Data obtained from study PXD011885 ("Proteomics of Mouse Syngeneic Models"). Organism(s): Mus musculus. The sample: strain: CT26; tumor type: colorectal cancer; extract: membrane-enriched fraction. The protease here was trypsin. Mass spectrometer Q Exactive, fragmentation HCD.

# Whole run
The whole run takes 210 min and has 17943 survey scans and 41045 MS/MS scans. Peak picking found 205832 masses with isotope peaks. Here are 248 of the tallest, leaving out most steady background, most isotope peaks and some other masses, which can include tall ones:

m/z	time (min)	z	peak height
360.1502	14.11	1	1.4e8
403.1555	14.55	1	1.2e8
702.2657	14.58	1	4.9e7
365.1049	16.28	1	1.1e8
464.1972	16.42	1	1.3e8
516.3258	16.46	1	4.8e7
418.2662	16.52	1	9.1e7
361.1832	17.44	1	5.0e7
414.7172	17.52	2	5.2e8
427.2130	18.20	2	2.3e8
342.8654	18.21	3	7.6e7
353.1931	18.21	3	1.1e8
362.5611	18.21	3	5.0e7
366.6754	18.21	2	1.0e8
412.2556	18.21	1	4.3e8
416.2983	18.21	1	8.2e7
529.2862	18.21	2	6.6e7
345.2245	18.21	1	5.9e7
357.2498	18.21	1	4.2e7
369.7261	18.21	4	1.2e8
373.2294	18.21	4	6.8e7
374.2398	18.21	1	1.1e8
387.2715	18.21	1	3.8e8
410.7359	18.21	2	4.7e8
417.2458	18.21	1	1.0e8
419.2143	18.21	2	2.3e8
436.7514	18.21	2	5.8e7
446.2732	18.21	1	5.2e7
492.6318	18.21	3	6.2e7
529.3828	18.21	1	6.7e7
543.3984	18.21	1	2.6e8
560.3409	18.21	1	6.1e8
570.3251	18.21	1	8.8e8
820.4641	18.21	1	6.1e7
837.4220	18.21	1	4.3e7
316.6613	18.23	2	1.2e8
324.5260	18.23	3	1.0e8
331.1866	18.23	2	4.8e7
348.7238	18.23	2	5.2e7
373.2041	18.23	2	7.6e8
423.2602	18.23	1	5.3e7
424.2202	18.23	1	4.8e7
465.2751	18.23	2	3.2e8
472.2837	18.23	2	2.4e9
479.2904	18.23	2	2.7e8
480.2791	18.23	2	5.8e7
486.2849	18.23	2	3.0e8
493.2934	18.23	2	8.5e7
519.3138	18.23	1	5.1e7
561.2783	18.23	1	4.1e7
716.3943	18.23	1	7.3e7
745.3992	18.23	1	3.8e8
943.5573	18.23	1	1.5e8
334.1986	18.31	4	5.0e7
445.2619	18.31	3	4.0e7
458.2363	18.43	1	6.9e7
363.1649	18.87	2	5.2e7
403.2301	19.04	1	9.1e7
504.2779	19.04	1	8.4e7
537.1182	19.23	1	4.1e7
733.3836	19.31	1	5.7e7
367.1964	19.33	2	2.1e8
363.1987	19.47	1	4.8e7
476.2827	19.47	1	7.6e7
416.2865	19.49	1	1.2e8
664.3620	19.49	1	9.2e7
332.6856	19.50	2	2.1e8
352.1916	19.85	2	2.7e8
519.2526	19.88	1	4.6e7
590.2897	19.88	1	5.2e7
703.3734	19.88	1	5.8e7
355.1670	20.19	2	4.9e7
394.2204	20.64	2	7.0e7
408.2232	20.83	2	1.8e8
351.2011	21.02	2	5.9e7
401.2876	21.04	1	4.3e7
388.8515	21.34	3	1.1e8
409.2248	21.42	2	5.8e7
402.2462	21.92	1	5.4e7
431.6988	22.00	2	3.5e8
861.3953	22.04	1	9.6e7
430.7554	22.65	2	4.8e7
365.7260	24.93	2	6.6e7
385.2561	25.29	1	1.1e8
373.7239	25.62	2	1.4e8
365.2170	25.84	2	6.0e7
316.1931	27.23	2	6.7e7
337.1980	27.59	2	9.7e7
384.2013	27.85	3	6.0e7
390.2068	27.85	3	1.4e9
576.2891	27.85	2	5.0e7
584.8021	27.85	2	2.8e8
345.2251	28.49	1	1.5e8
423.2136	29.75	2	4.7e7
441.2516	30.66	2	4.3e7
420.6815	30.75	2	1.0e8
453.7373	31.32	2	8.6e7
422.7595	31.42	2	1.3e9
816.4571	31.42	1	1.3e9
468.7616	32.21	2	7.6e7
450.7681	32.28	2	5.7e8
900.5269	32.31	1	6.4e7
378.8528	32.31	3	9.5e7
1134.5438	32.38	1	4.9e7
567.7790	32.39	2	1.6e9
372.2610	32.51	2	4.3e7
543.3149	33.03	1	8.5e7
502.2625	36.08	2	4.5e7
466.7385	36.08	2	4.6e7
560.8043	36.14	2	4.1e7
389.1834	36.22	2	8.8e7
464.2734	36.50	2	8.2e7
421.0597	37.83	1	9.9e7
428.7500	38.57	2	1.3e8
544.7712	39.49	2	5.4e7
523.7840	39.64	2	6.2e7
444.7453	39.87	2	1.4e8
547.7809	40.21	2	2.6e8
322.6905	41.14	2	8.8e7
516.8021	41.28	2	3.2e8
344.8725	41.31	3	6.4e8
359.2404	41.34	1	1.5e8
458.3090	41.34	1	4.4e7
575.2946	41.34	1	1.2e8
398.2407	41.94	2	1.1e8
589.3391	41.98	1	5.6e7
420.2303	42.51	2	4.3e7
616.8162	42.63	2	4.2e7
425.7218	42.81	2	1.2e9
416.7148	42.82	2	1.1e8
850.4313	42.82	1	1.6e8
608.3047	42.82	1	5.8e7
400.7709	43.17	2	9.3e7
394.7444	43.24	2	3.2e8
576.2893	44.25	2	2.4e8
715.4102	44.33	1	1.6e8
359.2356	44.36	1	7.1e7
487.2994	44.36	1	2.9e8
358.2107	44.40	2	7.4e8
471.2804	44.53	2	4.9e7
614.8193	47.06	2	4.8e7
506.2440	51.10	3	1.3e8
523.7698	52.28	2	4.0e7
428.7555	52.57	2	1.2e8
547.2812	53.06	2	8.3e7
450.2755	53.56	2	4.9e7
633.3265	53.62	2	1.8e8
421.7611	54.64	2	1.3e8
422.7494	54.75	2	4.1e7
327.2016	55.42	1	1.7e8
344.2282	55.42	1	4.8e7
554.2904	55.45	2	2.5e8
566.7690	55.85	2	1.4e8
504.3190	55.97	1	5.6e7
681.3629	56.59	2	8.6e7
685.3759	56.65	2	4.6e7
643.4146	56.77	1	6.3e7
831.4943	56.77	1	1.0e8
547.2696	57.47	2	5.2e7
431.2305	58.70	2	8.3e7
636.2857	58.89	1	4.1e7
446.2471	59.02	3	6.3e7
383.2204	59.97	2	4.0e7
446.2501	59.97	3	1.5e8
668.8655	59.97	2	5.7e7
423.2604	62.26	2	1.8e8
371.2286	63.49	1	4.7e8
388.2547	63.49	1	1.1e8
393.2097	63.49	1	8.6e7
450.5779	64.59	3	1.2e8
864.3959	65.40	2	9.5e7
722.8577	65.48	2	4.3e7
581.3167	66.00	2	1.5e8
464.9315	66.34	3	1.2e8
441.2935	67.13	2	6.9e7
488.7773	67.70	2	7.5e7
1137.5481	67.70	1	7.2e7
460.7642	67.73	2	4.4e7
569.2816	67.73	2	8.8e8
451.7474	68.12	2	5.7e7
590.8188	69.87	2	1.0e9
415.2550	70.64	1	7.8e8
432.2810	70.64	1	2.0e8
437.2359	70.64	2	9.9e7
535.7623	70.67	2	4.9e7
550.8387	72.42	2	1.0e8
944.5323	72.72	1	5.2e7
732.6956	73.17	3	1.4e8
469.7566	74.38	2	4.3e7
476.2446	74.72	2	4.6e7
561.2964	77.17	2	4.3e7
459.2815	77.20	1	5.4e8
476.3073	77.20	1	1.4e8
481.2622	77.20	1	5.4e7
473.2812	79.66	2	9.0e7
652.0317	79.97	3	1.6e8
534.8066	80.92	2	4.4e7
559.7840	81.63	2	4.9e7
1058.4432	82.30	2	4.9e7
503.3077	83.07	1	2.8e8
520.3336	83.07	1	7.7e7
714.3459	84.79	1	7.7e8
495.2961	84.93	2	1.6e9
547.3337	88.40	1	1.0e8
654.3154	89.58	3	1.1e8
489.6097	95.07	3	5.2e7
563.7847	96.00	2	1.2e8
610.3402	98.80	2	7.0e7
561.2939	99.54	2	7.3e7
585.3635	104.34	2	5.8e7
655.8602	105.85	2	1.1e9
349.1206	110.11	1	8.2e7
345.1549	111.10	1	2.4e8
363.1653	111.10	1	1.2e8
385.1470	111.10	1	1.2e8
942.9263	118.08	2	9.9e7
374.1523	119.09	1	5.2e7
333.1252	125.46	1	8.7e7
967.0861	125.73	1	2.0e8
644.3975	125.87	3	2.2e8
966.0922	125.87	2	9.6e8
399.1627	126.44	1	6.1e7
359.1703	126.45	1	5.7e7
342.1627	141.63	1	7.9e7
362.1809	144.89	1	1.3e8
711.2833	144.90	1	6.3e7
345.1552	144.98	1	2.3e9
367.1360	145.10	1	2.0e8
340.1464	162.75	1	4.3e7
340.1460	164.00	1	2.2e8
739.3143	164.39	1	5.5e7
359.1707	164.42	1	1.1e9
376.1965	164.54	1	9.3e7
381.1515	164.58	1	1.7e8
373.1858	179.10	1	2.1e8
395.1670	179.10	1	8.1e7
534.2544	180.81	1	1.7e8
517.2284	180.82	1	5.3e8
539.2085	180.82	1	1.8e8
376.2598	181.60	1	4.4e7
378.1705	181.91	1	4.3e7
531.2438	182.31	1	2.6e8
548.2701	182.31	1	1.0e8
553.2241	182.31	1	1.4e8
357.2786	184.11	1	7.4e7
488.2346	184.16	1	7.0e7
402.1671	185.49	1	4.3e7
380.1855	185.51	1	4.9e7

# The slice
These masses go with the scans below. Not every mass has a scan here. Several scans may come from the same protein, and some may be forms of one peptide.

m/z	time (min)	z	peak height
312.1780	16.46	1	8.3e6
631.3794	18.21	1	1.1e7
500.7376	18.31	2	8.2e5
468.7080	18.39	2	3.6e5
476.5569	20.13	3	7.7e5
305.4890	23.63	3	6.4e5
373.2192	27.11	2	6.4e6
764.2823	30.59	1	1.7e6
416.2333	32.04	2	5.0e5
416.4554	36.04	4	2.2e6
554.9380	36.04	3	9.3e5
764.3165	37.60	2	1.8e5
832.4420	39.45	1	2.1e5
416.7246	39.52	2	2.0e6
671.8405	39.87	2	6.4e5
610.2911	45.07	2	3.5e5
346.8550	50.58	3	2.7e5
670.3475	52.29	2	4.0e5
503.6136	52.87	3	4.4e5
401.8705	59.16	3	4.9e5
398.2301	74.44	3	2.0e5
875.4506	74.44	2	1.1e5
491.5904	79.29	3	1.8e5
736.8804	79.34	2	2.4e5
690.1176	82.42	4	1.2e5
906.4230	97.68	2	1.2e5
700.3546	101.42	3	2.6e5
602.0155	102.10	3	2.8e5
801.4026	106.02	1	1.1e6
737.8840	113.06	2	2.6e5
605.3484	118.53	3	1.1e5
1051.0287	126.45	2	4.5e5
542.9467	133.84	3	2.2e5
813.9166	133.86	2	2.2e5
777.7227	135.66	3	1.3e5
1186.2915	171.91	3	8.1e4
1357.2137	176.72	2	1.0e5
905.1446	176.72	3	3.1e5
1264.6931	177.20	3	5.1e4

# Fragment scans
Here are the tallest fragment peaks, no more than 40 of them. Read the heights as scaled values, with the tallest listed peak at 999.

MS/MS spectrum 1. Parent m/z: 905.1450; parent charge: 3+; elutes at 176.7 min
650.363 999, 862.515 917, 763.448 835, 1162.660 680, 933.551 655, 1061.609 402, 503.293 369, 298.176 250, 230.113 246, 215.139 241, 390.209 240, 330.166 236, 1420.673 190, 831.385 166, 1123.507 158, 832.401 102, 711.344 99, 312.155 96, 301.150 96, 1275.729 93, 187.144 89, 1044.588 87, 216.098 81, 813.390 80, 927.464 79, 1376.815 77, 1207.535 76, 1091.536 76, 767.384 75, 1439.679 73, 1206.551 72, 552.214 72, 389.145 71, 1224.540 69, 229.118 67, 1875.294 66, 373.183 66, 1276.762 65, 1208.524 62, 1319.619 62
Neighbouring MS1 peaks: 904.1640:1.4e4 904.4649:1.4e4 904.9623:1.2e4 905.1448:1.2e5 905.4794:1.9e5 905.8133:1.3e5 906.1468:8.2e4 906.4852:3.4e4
Ions assigned: internal TL-CO (187.144), internal TL (215.139), internal NT (216.098), b2 (229.118), internal TQ (230.113), internal TQA (301.150), b3-H2O (312.155), b3 (330.166), y3-NH3 (373.183), internal LC(cam)D (389.145), y3 (390.209), y4 (503.293), internal C(cam)DLY (552.214), y5 (650.363), y6 (763.448), b7-H2O (813.390), b7 (831.385), y7 (862.515), y8 (933.551), y9-NH3 (1044.588), y9 (1061.609), b9 (1123.507), y10 (1162.660), b10-H2O (1206.551), b10 (1224.540), y11 (1275.729), b11-H2O (1319.619), b12-H2O (1420.673)
Ranked matches:
1) LDTLC(cam)DLYETLTITQAVIFINTR	50%
2) LDTLC(cam)DLYETLTITQAVIFLNTR	50%
From: Eukaryotic initiation factor 4A-I (Eif4a1, P60843) (or a close relative)

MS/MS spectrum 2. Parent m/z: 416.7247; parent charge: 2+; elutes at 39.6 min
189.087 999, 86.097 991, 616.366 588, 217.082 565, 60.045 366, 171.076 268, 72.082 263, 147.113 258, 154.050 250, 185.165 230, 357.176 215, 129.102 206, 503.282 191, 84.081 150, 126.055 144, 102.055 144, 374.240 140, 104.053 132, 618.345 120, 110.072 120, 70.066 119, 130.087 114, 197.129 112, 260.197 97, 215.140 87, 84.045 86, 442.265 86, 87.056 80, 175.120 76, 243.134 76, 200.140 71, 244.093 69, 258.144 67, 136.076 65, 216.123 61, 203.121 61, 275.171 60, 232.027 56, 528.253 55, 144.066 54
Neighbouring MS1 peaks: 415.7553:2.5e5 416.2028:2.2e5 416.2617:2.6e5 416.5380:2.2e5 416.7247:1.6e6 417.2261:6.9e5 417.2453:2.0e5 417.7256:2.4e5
Ions assigned: a1 (60.045), E-H2O immonium (84.045), K-NH3 immonium (84.081), L/I immonium (86.097), N immonium (87.056), E immonium (102.055), y1-H2O (129.102), y1-NH3 (130.087), y1 (147.113), a2 (189.087), internal EL-CO (215.140), b2 (217.082), internal EL (243.134), internal EN (244.093), y2 (260.197), internal LEN (357.176), y3 (374.240), y4 (503.282), y5 (616.366)
Ranked matches:
1) SELENIK	98%
From: Sphingosine-1-phosphate lyase 1 (Sgpl1, Q8R0X7)

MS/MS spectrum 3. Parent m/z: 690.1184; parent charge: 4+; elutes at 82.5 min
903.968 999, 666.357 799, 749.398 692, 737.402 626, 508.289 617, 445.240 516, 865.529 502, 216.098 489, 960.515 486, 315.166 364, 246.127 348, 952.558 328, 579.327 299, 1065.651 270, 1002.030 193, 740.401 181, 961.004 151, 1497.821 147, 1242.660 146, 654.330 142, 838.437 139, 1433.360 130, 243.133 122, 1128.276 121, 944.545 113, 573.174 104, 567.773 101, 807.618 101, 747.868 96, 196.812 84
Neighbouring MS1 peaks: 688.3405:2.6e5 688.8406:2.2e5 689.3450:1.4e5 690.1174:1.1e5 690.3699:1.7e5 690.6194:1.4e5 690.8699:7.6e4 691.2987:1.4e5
Ions assigned: internal SAG (216.098), y4 (508.289), y5 (579.327), b6 (654.330), y6 (666.357), y7 (737.402), b14-H2O++ (740.401), b14++ (749.398), y8 (838.437), b17++ (903.968), b18++ (960.515), b19-H2O++ (1002.030), b11 (1242.660), b14 (1497.821)
Ranked matches:
1) TARPNNPQLLHPSAPPDLTASAGIYR	90%
From: Netrin receptor UNC5B (Unc5b, Q8K1S3)

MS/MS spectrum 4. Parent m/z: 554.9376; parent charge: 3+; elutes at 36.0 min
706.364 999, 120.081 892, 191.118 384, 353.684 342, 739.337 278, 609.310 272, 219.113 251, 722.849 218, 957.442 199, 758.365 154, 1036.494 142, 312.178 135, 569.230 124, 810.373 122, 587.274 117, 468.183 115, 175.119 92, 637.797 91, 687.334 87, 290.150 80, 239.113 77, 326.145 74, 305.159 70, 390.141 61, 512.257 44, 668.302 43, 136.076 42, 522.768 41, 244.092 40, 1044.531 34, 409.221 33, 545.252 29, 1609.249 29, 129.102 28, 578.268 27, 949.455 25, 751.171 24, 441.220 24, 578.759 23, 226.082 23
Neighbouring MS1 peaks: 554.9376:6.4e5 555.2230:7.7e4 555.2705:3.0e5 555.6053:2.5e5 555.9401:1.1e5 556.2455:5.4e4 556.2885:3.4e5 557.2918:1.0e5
Ions assigned: F immonium (120.081), y1 (175.119), a2 (191.118), b2 (219.113), internal TH (239.113), internal QD (244.092), b3 (290.150), y5++ (305.159), y2 (312.178), internal THS (326.145), y6++ (353.684), internal AVTH (409.221), y3 (441.220), internal HSQD (468.183), y4 (512.257), y10-H2O++ (578.268), y10-NH3++ (578.759), y10++ (587.274), y5 (609.310), y11++ (637.797), y12++ (687.334), y6 (706.364), y13++ (722.849), y14++ (758.365), y8 (949.455), b9 (957.442)
Ranked matches:
1) FAAVTHSQDPPAEHR	99%
From: Major facilitator superfamily domain-containing protein 10 (Mfsd10, Q9D2V8)

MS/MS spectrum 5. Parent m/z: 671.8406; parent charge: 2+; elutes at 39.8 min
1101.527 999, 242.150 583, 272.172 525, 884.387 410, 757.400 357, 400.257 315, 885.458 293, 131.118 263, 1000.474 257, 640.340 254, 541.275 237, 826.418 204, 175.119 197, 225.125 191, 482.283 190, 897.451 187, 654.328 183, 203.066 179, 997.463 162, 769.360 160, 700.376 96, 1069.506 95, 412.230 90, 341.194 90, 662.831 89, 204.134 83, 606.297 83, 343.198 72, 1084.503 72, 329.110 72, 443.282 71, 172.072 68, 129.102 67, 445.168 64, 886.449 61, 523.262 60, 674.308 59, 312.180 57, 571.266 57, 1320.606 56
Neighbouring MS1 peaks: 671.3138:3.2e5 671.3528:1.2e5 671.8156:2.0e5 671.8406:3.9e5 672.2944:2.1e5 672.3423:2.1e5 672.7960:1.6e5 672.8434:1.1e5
Ions assigned: internal GN (172.072), y1 (175.119), b2-NH3 (225.125), b2 (242.150), y2 (272.172), b3 (343.198), y11-H2O++ (606.297), precursor-H2O++ (662.831), y6 (700.376), y7 (757.400), y8 (885.458), y9 (1000.474), y10-NH3 (1084.503), y10 (1101.527)
Ranked matches:
1) IQTDQGNTNVPR	99%
From: Putative gag-pol protein (gag-pol, A0A346I7J8)
Apparently also in the isolation window: ASNGDAWVEAHGK (2+, m/z 671.31): y2 (204.134), y3 (341.194), y4 (412.230), b5 (445.168), y5 (541.275), y6 (640.340), y7 (826.418), y10 (1069.506)

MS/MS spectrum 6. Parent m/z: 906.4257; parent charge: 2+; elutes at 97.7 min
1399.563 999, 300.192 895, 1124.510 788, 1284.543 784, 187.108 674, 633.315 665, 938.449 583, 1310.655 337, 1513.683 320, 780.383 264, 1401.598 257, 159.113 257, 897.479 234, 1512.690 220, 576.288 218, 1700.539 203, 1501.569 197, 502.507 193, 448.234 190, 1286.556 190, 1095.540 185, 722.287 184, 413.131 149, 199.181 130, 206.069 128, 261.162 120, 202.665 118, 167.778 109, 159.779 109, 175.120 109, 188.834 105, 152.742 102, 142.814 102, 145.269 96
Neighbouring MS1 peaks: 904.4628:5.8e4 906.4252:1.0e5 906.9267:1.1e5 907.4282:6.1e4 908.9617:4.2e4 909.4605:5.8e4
Ions assigned: a2 (159.113), y1 (175.120), b2 (187.108), b3 (300.192), y3 (448.234), y4 (576.288), y5 (633.315), y6 (780.383), y8 (938.449), y10 (1124.510), y11 (1284.543), y12 (1399.563)
Ranked matches:
1) SVLLDC(cam)GEGTFGQLC(cam)R	99%
From: Zinc phosphodiesterase ELAC protein 2 (Elac2, Q80Y81)

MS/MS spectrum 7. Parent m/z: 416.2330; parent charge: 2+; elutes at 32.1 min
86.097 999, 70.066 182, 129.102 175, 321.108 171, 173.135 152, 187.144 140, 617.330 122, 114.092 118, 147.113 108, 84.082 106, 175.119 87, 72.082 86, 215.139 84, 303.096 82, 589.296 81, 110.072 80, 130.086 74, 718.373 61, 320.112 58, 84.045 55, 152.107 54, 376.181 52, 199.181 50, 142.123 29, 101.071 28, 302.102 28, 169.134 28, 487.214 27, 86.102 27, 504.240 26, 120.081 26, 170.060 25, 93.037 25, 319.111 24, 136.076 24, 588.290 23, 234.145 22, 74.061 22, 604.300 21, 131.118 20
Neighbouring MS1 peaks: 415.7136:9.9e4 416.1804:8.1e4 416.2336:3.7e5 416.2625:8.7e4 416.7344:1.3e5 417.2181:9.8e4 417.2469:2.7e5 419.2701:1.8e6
Ions assigned: T immonium (74.061), Q-NH3 immonium (84.045), K-NH3 immonium (84.082), L/I immonium (86.097), Q immonium (101.071), y1-H2O (129.102), y1-NH3 (130.086), y1 (147.113), a2 (187.144), b2 (215.139), y3 (376.181), y4-NH3 (487.214), y4 (504.240), y5 (617.330), y6 (718.373)
Ranked matches:
1) LTLQNDK	99%
From: Phospholipid scramblase 2 (Plscr2, Q9DCW2)

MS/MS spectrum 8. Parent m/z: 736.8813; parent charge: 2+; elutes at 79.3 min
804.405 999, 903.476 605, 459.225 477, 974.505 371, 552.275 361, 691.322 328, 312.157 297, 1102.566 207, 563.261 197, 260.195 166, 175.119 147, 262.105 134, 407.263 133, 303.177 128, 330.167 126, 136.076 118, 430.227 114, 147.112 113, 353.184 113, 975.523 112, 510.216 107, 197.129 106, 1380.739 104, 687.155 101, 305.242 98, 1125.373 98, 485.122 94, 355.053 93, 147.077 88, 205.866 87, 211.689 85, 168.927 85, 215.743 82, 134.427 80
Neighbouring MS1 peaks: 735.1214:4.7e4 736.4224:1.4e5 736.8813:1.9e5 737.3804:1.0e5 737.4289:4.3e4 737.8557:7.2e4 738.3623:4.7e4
Ions assigned: y1 (175.119), y2 (303.177), b3-H2O (353.184), b5-H2O (552.275), y4 (563.261), y5 (691.322), y6 (804.405), y7 (903.476), y8 (974.505), y9 (1102.566)
Ranked matches:
1) ELQQAVLQMEQR	99%
From: Nucleobindin-1 (Nucb1, Q02819)

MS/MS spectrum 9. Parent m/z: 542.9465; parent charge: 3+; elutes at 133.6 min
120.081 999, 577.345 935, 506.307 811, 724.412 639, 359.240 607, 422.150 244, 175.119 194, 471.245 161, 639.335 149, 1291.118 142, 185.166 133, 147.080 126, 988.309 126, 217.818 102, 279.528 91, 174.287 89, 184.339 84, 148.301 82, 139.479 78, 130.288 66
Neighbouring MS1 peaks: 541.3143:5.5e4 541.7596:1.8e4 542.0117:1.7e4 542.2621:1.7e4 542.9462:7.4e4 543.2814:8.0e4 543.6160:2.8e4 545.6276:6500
Ions assigned: F immonium (120.081), y1 (175.119), a2 (185.166), y3 (359.240), b4 (471.245), y4 (506.307), y5 (577.345), b6-H2O (639.335), y6 (724.412)
Ranked matches:
1) VIEEVSDMFAFIAR	90%
From: Prolyl endopeptidase (Prep, Q9QUR6)

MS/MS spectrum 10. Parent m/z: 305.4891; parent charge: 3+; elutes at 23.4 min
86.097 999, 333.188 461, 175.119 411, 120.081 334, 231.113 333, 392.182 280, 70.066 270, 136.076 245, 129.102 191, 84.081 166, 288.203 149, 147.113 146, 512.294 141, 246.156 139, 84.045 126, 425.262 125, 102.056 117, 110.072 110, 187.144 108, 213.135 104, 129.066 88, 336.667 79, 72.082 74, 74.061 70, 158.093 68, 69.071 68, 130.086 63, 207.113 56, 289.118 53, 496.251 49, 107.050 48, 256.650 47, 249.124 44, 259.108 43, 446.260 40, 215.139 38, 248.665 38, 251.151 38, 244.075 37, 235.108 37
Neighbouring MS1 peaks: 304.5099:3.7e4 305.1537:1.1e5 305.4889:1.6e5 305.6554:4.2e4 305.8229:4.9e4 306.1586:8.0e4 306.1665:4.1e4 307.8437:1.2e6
Ions assigned: E-H2O immonium (84.045), L/I immonium (86.097), E immonium (102.056), H immonium (110.072), y1-NH3 (158.093), y1 (175.119), y3++ (213.135), a2 (215.139), internal HI (251.151), y4++ (256.650), y2 (288.203), y5++ (336.667), y6-H2O++ (392.182), y3 (425.262), y4 (512.294)
Ranked matches:
1) IEC(cam)SHIR	99%
From: Nucleolar protein 16 (Nop16, Q9CPT5)

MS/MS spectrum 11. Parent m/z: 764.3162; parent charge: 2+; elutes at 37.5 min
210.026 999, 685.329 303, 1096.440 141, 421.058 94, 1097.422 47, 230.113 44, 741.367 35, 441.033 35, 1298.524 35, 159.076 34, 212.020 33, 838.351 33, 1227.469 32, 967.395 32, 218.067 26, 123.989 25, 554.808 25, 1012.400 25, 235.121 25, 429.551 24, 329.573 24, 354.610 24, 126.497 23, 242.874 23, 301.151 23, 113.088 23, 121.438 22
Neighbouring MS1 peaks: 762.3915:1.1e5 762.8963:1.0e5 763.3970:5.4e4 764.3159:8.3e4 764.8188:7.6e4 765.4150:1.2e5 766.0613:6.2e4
Ions assigned: b2 (159.076), b3 (230.113), b4 (301.151), y8 (838.351), y9 (967.395), y10 (1096.440), y11 (1227.469), y12 (1298.524)
Ranked matches:
1) SAAAMEEDSEASSSR	90%
From: Ubiquitin-protein ligase E3A (Ube3a, O08759)

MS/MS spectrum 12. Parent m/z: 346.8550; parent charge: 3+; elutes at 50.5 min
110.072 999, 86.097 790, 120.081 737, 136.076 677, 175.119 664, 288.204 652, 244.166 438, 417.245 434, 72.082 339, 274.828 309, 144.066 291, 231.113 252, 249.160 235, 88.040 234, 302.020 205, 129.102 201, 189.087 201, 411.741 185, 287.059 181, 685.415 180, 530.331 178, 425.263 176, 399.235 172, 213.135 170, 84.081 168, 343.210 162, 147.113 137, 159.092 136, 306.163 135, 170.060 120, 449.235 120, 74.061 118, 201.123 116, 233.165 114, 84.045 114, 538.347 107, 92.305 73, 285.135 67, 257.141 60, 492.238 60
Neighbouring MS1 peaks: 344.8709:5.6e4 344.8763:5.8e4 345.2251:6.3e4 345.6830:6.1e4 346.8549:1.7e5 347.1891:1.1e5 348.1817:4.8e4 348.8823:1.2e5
Ions assigned: T immonium (74.061), L/I immonium (86.097), a1 (88.040), H immonium (110.072), F immonium (120.081), y1 (175.119), a2 (189.087), y3++ (213.135), internal HF-CO (257.141), y6+++ (274.828), internal HF (285.135), y2 (288.204), y5++ (343.210), y6++ (411.741), y3 (425.263), y4 (538.347), y5 (685.415)
Ranked matches:
1) DTHFLHLR	99%
From: Netrin receptor UNC5B (Unc5b, Q8K1S3)

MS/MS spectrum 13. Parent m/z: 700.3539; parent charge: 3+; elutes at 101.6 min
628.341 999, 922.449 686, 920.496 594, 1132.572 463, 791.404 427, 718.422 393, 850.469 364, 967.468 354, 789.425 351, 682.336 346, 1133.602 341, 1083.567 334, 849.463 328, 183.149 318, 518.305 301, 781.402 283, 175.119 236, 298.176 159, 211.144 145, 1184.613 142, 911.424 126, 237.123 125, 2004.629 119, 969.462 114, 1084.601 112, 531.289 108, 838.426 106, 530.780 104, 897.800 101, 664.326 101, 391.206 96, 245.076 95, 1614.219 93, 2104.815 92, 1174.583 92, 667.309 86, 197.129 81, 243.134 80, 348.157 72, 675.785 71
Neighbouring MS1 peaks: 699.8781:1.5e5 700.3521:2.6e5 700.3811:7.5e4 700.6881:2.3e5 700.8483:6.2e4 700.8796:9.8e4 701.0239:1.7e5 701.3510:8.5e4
Ions assigned: y1 (175.119), internal PI-CO (183.149), internal PI (211.144), internal EI (243.134), b7++ (391.206), y4 (531.289), y5 (628.341), b6-H2O (664.326), b6 (682.336), b7 (781.402), y6 (791.404), b8 (838.426), y7 (922.449), b9 (967.468), y9 (1132.572)
Ranked matches:
1) HC(cam)ALSLVGEPIMYPEINR	99%
From: S-adenosyl-L-methionine-dependent tRNA 4-demethylwyosine synthase TYW1 (Tyw1, Q8BJM7)

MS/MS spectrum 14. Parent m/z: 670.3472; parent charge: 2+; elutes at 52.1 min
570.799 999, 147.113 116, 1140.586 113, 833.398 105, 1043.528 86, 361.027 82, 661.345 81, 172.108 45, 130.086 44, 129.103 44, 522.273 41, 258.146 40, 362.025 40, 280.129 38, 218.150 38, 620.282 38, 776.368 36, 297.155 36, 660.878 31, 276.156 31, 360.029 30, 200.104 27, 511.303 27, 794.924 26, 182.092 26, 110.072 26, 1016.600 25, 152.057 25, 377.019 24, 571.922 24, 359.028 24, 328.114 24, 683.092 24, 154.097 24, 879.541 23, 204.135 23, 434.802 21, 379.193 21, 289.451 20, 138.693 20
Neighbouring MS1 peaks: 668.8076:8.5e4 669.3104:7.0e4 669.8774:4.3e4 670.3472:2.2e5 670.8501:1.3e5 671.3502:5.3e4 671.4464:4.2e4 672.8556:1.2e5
Ions assigned: y1-H2O (129.103), y1-NH3 (130.086), y1 (147.113), a2 (172.108), b2-H2O (182.092), b2 (200.104), y2-H2O (258.146), y2 (276.156), b3-NH3 (280.129), b3 (297.155), y11++ (522.273), y12++ (570.799), y6 (620.282), precursor-H2O++ (661.345), y8 (776.368), y9 (833.398), y11 (1043.528), y12 (1140.586)
Ranked matches:
1) QAPPLGGVSAGEEK	99%
From: Ribosomal RNA-processing protein 8 (Rrp8, Q9DB85)

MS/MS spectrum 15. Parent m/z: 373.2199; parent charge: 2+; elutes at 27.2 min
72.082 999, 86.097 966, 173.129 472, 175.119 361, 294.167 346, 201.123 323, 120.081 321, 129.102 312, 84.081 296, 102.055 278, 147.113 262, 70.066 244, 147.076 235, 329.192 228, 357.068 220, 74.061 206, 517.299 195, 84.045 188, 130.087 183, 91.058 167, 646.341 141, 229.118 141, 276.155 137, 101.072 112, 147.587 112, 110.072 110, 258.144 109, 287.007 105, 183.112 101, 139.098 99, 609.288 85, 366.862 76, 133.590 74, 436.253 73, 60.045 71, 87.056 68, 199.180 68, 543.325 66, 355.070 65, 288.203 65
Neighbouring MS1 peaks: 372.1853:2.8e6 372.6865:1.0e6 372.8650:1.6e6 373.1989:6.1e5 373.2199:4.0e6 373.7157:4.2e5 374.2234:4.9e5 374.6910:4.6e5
Ions assigned: none
Ranked matches: unknown

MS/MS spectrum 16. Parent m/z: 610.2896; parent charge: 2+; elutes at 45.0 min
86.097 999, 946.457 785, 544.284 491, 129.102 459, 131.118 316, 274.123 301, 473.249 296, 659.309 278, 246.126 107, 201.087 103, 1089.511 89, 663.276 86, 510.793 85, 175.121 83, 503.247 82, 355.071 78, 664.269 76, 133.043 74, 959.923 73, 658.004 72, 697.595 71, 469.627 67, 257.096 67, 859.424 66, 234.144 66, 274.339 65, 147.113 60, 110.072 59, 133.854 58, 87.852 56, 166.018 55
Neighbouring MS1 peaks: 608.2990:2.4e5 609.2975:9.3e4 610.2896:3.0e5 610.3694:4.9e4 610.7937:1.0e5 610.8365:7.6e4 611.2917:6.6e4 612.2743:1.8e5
Ions assigned: L/I immonium (86.097), C(cam) immonium (133.043), y1 (175.121), a2 (246.126), b2 (274.123), y4 (473.249), y5 (544.284), y6 (659.309), y8 (859.424), y9 (946.457)
Ranked matches:
1) IC(cam)SSLDAPNSR	99%
From: Netrin receptor UNC5B (Unc5b, Q8K1S3)

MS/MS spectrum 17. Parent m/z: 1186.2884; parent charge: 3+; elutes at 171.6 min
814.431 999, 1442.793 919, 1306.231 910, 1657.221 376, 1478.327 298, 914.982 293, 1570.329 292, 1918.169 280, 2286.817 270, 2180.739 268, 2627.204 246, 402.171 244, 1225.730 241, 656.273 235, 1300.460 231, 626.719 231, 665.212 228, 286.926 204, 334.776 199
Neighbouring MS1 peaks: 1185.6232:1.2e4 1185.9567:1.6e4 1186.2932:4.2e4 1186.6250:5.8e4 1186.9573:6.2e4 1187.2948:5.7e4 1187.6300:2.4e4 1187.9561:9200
Ions assigned: b3 (402.171), b6-H2O (656.273), y7 (814.431), y17++ (914.982), y11 (1225.730)
Ranked matches:
1) (ac)-MDLNSASSVVLQVLTQATSQDTAVLKPAEEQLK	60%
From: Importin-11 (Ipo11, Q8K2V6), if the peptide is right

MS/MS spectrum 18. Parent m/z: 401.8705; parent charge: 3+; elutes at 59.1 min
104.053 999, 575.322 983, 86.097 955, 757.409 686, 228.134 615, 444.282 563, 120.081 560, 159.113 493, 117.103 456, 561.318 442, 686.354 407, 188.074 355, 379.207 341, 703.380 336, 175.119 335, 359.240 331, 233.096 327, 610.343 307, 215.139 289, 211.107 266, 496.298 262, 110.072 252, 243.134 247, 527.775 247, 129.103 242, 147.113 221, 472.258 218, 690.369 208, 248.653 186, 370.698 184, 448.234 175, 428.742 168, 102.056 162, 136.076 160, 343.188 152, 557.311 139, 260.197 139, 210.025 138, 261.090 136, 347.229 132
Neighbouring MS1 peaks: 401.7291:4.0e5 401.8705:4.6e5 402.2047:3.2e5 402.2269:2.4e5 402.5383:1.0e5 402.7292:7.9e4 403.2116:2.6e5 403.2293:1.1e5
Ions assigned: L/I immonium (86.097), E immonium (102.056), M immonium (104.053), H immonium (110.072), F immonium (120.081), y1 (175.119), a2 (233.096), y4++ (248.653), b2 (261.090), y3 (359.240), y6-NH3++ (370.698), y6++ (379.207), y7++ (428.742), y8++ (472.258), y4 (496.298), y9-H2O++ (527.775), y5 (610.343), y6 (757.409)
Ranked matches:
1) MESVFNHAIR	99%
From: Cytoplasmic FMR1-interacting protein 1 (Cyfip1, Q7TMB8)

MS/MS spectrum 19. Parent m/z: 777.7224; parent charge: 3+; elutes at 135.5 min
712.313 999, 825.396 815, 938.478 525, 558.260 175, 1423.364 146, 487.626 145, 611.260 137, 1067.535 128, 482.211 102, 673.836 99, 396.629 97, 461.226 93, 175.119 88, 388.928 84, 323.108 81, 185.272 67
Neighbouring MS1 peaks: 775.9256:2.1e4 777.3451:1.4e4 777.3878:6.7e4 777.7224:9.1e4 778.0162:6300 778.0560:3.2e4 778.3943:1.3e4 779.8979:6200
Ions assigned: none
Ranked matches: no reliable match

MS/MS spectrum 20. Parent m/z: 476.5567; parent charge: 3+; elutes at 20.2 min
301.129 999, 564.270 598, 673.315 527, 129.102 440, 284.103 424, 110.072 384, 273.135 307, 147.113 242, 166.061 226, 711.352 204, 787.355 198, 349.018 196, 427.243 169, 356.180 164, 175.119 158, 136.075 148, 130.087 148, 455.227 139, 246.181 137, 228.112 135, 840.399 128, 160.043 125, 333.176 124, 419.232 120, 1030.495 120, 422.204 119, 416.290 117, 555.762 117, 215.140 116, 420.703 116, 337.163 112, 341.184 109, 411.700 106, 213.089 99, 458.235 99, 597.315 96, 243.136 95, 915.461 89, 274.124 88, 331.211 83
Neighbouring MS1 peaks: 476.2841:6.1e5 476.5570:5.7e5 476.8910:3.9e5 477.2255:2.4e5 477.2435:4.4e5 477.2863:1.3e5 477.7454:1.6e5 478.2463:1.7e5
Ions assigned: H immonium (110.072), y1-H2O (129.102), y1-NH3 (130.087), Y immonium (136.075), y1 (147.113), internal PD (213.089), a2 (273.135), b2 (301.129), y3 (333.176), y6++ (337.163), internal PDK (341.184), y11+++ (422.204), internal PDKN (455.227), y8++ (458.235), y10-NH3++ (555.762), y10++ (564.270), y6 (673.315), y7 (787.355), y8 (915.461), y9 (1030.495)
Ranked matches:
1) YHPDKNPNEGEK	99%
From: DnaJ homolog subfamily A member 1 (Dnaja1, P63037)

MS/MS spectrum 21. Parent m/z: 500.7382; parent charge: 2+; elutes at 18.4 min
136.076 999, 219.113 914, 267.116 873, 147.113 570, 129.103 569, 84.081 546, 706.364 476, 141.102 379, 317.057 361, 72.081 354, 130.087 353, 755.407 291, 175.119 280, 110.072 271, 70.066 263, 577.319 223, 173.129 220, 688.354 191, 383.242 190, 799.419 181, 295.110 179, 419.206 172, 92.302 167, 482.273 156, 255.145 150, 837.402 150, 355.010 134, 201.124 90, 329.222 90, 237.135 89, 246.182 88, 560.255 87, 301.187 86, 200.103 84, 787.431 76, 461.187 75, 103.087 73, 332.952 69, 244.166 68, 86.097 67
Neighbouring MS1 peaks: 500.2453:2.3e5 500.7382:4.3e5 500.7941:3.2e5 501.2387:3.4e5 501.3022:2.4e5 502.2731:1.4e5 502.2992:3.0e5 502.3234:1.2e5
Ions assigned: V immonium (72.081), K-NH3 immonium (84.081), H immonium (110.072), y1-H2O (129.103), y1-NH3 (130.087), Y immonium (136.076), y1 (147.113), internal HV (237.135), y2 (246.182), a2 (267.116), b2 (295.110), y3 (383.242), y7++ (419.206), internal EGHH (461.187), y5 (577.319), y6-H2O (688.354), y6 (706.364), y7 (837.402)
Ranked matches:
1) YMEGHHVK	99%
From: Mitochondrial import inner membrane translocase subunit TIM50 (Timm50, Q9D880)

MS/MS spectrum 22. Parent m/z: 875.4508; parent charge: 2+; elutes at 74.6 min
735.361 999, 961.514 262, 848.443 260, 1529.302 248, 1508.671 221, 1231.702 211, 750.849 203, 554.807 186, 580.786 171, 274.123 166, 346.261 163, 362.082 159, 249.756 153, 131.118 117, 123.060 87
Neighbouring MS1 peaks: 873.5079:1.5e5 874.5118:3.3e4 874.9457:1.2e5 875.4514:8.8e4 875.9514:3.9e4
Ions assigned: b2 (274.123), y8 (735.361), y9 (848.443), y10 (961.514)
Ranked matches:
1) IC(cam)EGQSLLITGNTGTGK picked at isotope +1	90%
From: Lysosomal cobalamin transporter ABCD4 (Abcd4, O89016)

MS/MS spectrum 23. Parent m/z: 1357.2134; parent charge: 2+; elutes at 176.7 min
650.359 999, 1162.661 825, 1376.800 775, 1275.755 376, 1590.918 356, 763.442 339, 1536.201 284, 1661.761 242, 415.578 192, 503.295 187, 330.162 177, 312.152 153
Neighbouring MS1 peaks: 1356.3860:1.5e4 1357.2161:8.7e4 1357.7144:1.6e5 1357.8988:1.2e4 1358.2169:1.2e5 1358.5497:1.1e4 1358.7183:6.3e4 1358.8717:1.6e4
Ions assigned: b3-H2O (312.152), b3 (330.162), y4 (503.295), y5 (650.359), y6 (763.442), y10 (1162.661), y11 (1275.755), y12 (1376.800), y14 (1590.918)
Ranked matches:
1) LDTLC(cam)DLYETLTITQAVIFINTR	45%
2) LDTLC(cam)DLYETLTITQAVIFLNTR	45%
From: Eukaryotic initiation factor 4A-I (Eif4a1, P60843) (or a close relative)

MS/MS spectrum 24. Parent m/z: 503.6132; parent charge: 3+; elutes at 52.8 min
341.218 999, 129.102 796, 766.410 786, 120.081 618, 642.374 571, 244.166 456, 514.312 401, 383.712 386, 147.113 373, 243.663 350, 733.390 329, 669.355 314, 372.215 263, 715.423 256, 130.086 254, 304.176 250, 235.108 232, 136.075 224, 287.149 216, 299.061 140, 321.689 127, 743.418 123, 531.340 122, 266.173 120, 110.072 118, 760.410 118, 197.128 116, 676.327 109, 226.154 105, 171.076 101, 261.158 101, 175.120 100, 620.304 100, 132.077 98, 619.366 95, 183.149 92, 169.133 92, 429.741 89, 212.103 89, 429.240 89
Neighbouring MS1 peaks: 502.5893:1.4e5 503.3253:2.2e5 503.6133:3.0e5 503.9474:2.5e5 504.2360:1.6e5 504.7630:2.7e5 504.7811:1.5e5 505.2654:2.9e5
Ions assigned: F immonium (120.081), y1-H2O (129.102), y1-NH3 (130.086), y1 (147.113), y2-H2O (226.154), y2 (244.166), b2-NH3 (287.149), b2 (304.176), b5++ (321.689), y3 (341.218), b6++ (372.215), y7++ (383.712), b4 (514.312), internal PEQAPP (620.304), b5 (642.374), y6 (669.355), a6 (715.423), b6 (743.418), y7 (766.410)
Ranked matches:
1) FRPLQTPEQAPPK	99%
From: Ribosomal RNA-processing protein 8 (Rrp8, Q9DB85)

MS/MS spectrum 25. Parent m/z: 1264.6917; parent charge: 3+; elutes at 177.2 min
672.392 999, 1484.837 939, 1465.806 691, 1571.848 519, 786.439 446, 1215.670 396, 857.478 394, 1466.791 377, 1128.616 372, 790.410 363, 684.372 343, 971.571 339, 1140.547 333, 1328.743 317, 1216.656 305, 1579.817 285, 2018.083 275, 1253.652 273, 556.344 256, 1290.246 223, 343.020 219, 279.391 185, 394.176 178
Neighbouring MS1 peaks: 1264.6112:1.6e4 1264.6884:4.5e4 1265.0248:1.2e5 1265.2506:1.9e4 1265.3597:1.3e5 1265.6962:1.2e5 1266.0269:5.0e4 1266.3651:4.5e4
Ions assigned: y6 (672.392), y7 (786.439), b14++ (790.410), y8 (857.478), y11 (1128.616), b10 (1140.547), y12 (1215.670), b11 (1253.652), y13 (1328.743), b13 (1465.806), y15 (1484.837), y16 (1571.848), b14 (1579.817)
Ranked matches:
1) LAVERPEDETLLVNVVC(cam)GILSGVISSAIANPTDVLK	90%
From: Kidney mitochondrial carrier protein 1 (Slc25a30, Q9CR58)

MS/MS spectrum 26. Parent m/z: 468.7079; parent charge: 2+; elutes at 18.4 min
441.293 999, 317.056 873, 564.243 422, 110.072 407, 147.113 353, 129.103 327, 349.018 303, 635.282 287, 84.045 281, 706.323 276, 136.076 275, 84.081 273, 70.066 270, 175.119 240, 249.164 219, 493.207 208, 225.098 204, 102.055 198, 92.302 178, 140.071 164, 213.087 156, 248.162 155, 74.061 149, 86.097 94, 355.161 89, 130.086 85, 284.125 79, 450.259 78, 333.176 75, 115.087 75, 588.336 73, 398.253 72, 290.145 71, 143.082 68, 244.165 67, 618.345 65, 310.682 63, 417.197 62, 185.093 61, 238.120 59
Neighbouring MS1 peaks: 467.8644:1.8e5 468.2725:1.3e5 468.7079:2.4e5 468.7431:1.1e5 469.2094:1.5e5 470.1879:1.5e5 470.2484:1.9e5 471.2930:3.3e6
Ions assigned: T immonium (74.061), E-H2O immonium (84.045), K-NH3 immonium (84.081), a1 (102.055), y1-H2O (129.103), y1-NH3 (130.086), y1 (147.113), b2-H2O (213.087), b3-H2O (284.125), y3 (333.176), b4-H2O (355.161), y4 (493.207), y5 (564.243), y6 (635.282), y7 (706.323)
Ranked matches:
1) ETAAAC(cam)GEK	99%
From: Translin (Tsn, Q62348)

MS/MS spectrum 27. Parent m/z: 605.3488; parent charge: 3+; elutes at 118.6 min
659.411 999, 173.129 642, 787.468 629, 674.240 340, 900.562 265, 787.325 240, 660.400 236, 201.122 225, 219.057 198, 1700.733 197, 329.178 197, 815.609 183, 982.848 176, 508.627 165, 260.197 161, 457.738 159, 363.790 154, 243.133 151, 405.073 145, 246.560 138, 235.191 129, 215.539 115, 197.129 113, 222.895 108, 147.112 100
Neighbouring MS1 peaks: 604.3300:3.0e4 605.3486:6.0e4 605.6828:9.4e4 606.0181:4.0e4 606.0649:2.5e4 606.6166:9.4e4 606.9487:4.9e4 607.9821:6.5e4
Ions assigned: y1 (147.112), a2 (173.129), b2 (201.122), internal LE (243.133), y2 (260.197), b3 (329.178), y6 (659.411), y7 (787.468), y8 (900.562)
Ranked matches:
1) TVQTLEIELQSQLALK	90%
From: Keratin, type I cytoskeletal 24 (Krt24, A1L317) (or a close relative), a common contaminant

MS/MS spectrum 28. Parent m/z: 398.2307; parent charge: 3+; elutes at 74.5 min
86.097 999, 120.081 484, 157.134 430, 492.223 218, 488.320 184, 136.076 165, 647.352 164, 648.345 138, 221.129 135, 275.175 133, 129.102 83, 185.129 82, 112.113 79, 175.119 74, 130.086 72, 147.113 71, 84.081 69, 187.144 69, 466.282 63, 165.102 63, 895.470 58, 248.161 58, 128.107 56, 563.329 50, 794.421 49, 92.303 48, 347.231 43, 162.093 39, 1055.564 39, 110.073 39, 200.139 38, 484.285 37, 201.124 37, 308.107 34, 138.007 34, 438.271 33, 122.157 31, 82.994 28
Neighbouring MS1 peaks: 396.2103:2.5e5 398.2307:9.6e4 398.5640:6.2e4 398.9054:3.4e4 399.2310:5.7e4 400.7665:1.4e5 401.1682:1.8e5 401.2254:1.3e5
Ions assigned: K-NH3 immonium (84.081), L/I immonium (86.097), H immonium (110.073), F immonium (120.081), y1-H2O (129.102), y1-NH3 (130.086), Y immonium (136.076), y1 (147.113), a2 (157.134), b2 (185.129), internal VT (201.124), y2 (248.161), y3 (347.231), y4-H2O (466.282), y4 (484.285), y5 (647.352), y6 (794.421), y7 (895.470)
Ranked matches:
1) ALLTFYHVTK	99%
From: Importin-11 (Ipo11, Q8K2V6)

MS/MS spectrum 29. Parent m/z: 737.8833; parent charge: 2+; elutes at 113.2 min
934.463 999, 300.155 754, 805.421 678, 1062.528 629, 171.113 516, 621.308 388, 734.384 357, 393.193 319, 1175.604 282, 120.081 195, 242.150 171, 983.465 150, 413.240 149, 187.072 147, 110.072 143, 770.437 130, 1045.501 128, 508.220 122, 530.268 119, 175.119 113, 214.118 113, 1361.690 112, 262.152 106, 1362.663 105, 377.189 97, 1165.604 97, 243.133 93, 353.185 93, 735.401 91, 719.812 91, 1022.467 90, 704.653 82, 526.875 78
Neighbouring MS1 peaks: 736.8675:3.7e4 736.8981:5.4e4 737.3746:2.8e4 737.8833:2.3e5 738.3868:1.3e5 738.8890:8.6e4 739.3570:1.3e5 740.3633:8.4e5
Ions assigned: b2 (171.113), y1 (175.119), internal GE (187.072), internal LQ (242.150), internal EL (243.133), y2 (262.152), b3 (300.155), y3 (393.193), b4 (413.240), y4 (508.220), y5 (621.308), y6 (734.384), y7 (805.421), y8 (934.463), y9-NH3 (1045.501), y9 (1062.528), y10 (1175.604), y12 (1361.690)
Ranked matches:
1) IGELQEALLDMSR	99%
From: Lysosomal cobalamin transporter ABCD4 (Abcd4, O89016)

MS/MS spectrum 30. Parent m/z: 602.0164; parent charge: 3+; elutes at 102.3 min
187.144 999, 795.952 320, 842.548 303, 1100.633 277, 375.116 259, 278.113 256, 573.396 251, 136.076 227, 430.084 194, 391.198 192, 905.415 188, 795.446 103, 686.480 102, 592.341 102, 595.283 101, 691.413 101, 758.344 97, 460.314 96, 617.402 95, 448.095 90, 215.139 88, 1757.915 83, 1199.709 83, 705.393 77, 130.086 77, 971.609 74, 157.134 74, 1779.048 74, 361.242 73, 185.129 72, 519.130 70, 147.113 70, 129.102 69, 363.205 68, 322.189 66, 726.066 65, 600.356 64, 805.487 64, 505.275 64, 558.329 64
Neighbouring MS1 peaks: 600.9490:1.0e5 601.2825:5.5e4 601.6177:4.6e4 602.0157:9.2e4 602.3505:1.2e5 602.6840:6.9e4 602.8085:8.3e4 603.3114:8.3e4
Ions assigned: y1-H2O (129.102), y1-NH3 (130.086), Y immonium (136.076), y1 (147.113), a2 (187.144), b2 (215.139), internal GGY (278.113), internal LGGY (391.198), y10++ (600.356), y5 (617.402), y14++ (795.446), y7 (842.548), y9 (1100.633), y10 (1199.709)
Ranked matches:
1) TLGGYLVEEPKPLLFK	90%
From: Netrin receptor UNC5B (Unc5b, Q8K1S3)

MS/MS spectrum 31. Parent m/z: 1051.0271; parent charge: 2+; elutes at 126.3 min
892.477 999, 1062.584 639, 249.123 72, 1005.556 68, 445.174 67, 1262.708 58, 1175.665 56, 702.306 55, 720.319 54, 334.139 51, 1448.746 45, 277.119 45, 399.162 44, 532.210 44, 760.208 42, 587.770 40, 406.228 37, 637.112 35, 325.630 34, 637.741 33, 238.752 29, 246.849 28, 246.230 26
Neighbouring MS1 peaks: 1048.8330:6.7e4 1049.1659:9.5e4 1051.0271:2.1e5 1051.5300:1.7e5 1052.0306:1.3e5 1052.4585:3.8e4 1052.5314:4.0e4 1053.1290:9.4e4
Ions assigned: none
Ranked matches: unassigned

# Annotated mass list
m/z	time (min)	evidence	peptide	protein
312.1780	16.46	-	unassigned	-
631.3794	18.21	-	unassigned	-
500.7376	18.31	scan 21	YMEGHHVK	Timm50
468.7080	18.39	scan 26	ETAAAC(cam)GEK	Tsn
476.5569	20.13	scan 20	YHPDKNPNEGEK	Dnaja1
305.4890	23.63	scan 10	IEC(cam)SHIR	Nop16
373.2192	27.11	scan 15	unassigned	-
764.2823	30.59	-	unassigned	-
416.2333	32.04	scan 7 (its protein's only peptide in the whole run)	LTLQNDK	Plscr2 (rests on one peptide)
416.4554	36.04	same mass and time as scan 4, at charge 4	FAAVTHSQDPPAEHR	Mfsd10
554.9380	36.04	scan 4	FAAVTHSQDPPAEHR	Mfsd10
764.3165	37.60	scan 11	SAAAMEEDSEASSSR	Ube3a
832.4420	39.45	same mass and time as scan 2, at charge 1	SELENIK	Sgpl1
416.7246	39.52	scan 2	SELENIK	Sgpl1
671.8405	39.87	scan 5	IQTDQGNTNVPR	gag-pol
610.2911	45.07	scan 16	IC(cam)SSLDAPNSR	Unc5b
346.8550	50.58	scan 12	DTHFLHLR	Unc5b
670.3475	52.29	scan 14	QAPPLGGVSAGEEK	Rrp8
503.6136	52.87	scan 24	FRPLQTPEQAPPK	Rrp8
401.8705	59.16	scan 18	MESVFNHAIR	Cyfip1
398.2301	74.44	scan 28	ALLTFYHVTK	Ipo11
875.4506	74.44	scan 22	IC(cam)EGQSLLITGNTGTGK picked at isotope +1	Abcd4
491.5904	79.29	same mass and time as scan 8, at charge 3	ELQQAVLQMEQR	Nucb1
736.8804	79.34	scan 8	ELQQAVLQMEQR	Nucb1
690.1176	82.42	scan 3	TARPNNPQLLHPSAPPDLTASAGIYR	Unc5b
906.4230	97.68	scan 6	SVLLDC(cam)GEGTFGQLC(cam)R	Elac2
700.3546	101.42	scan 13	HC(cam)ALSLVGEPIMYPEINR	Tyw1
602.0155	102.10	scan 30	TLGGYLVEEPKPLLFK	Unc5b
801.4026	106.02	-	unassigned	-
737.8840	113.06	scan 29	IGELQEALLDMSR	Abcd4
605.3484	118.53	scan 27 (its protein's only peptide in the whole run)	TVQTLEIELQSQLALK	Krt24 (or a close relative), a contaminant (rests on one peptide)
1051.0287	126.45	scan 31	unassigned	-
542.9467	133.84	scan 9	VIEEVSDMFAFIAR	Prep
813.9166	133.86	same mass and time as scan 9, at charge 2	VIEEVSDMFAFIAR	Prep
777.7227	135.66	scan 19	unassigned	-
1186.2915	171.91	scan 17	(ac)-MDLNSASSVVLQVLTQATSQDTAVLKPAEEQLK (uncertain)	Ipo11, if the peptide is right
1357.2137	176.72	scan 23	LDTLC(cam)DLYETLTITQAVIFINTR (I or L uncertain)	Eif4a1 (or a close relative)
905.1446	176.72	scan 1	LDTLC(cam)DLYETLTITQAVIFINTR (I or L uncertain)	Eif4a1 (or a close relative)
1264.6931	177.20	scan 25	LAVERPEDETLLVNVVC(cam)GILSGVISSAIANPTDVLK	Slc25a30

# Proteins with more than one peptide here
- Scans 3, 12, 16 and 30: 4 peptides of Netrin receptor UNC5B (Unc5b, Q8K1S3). These scans cover residues 428-453, 518-525, 733-748 and 866-876 of its 945 residues.
- Scans 14 and 24: 2 peptides of Ribosomal RNA-processing protein 8 (Rrp8, Q9DB85). These scans cover residues 119-132 and 203-215 of its 457 residues.
- Scans 22 and 29: 2 peptides of Lysosomal cobalamin transporter ABCD4 (Abcd4, O89016). These scans cover residues 344-356 and 411-427 of its 606 residues.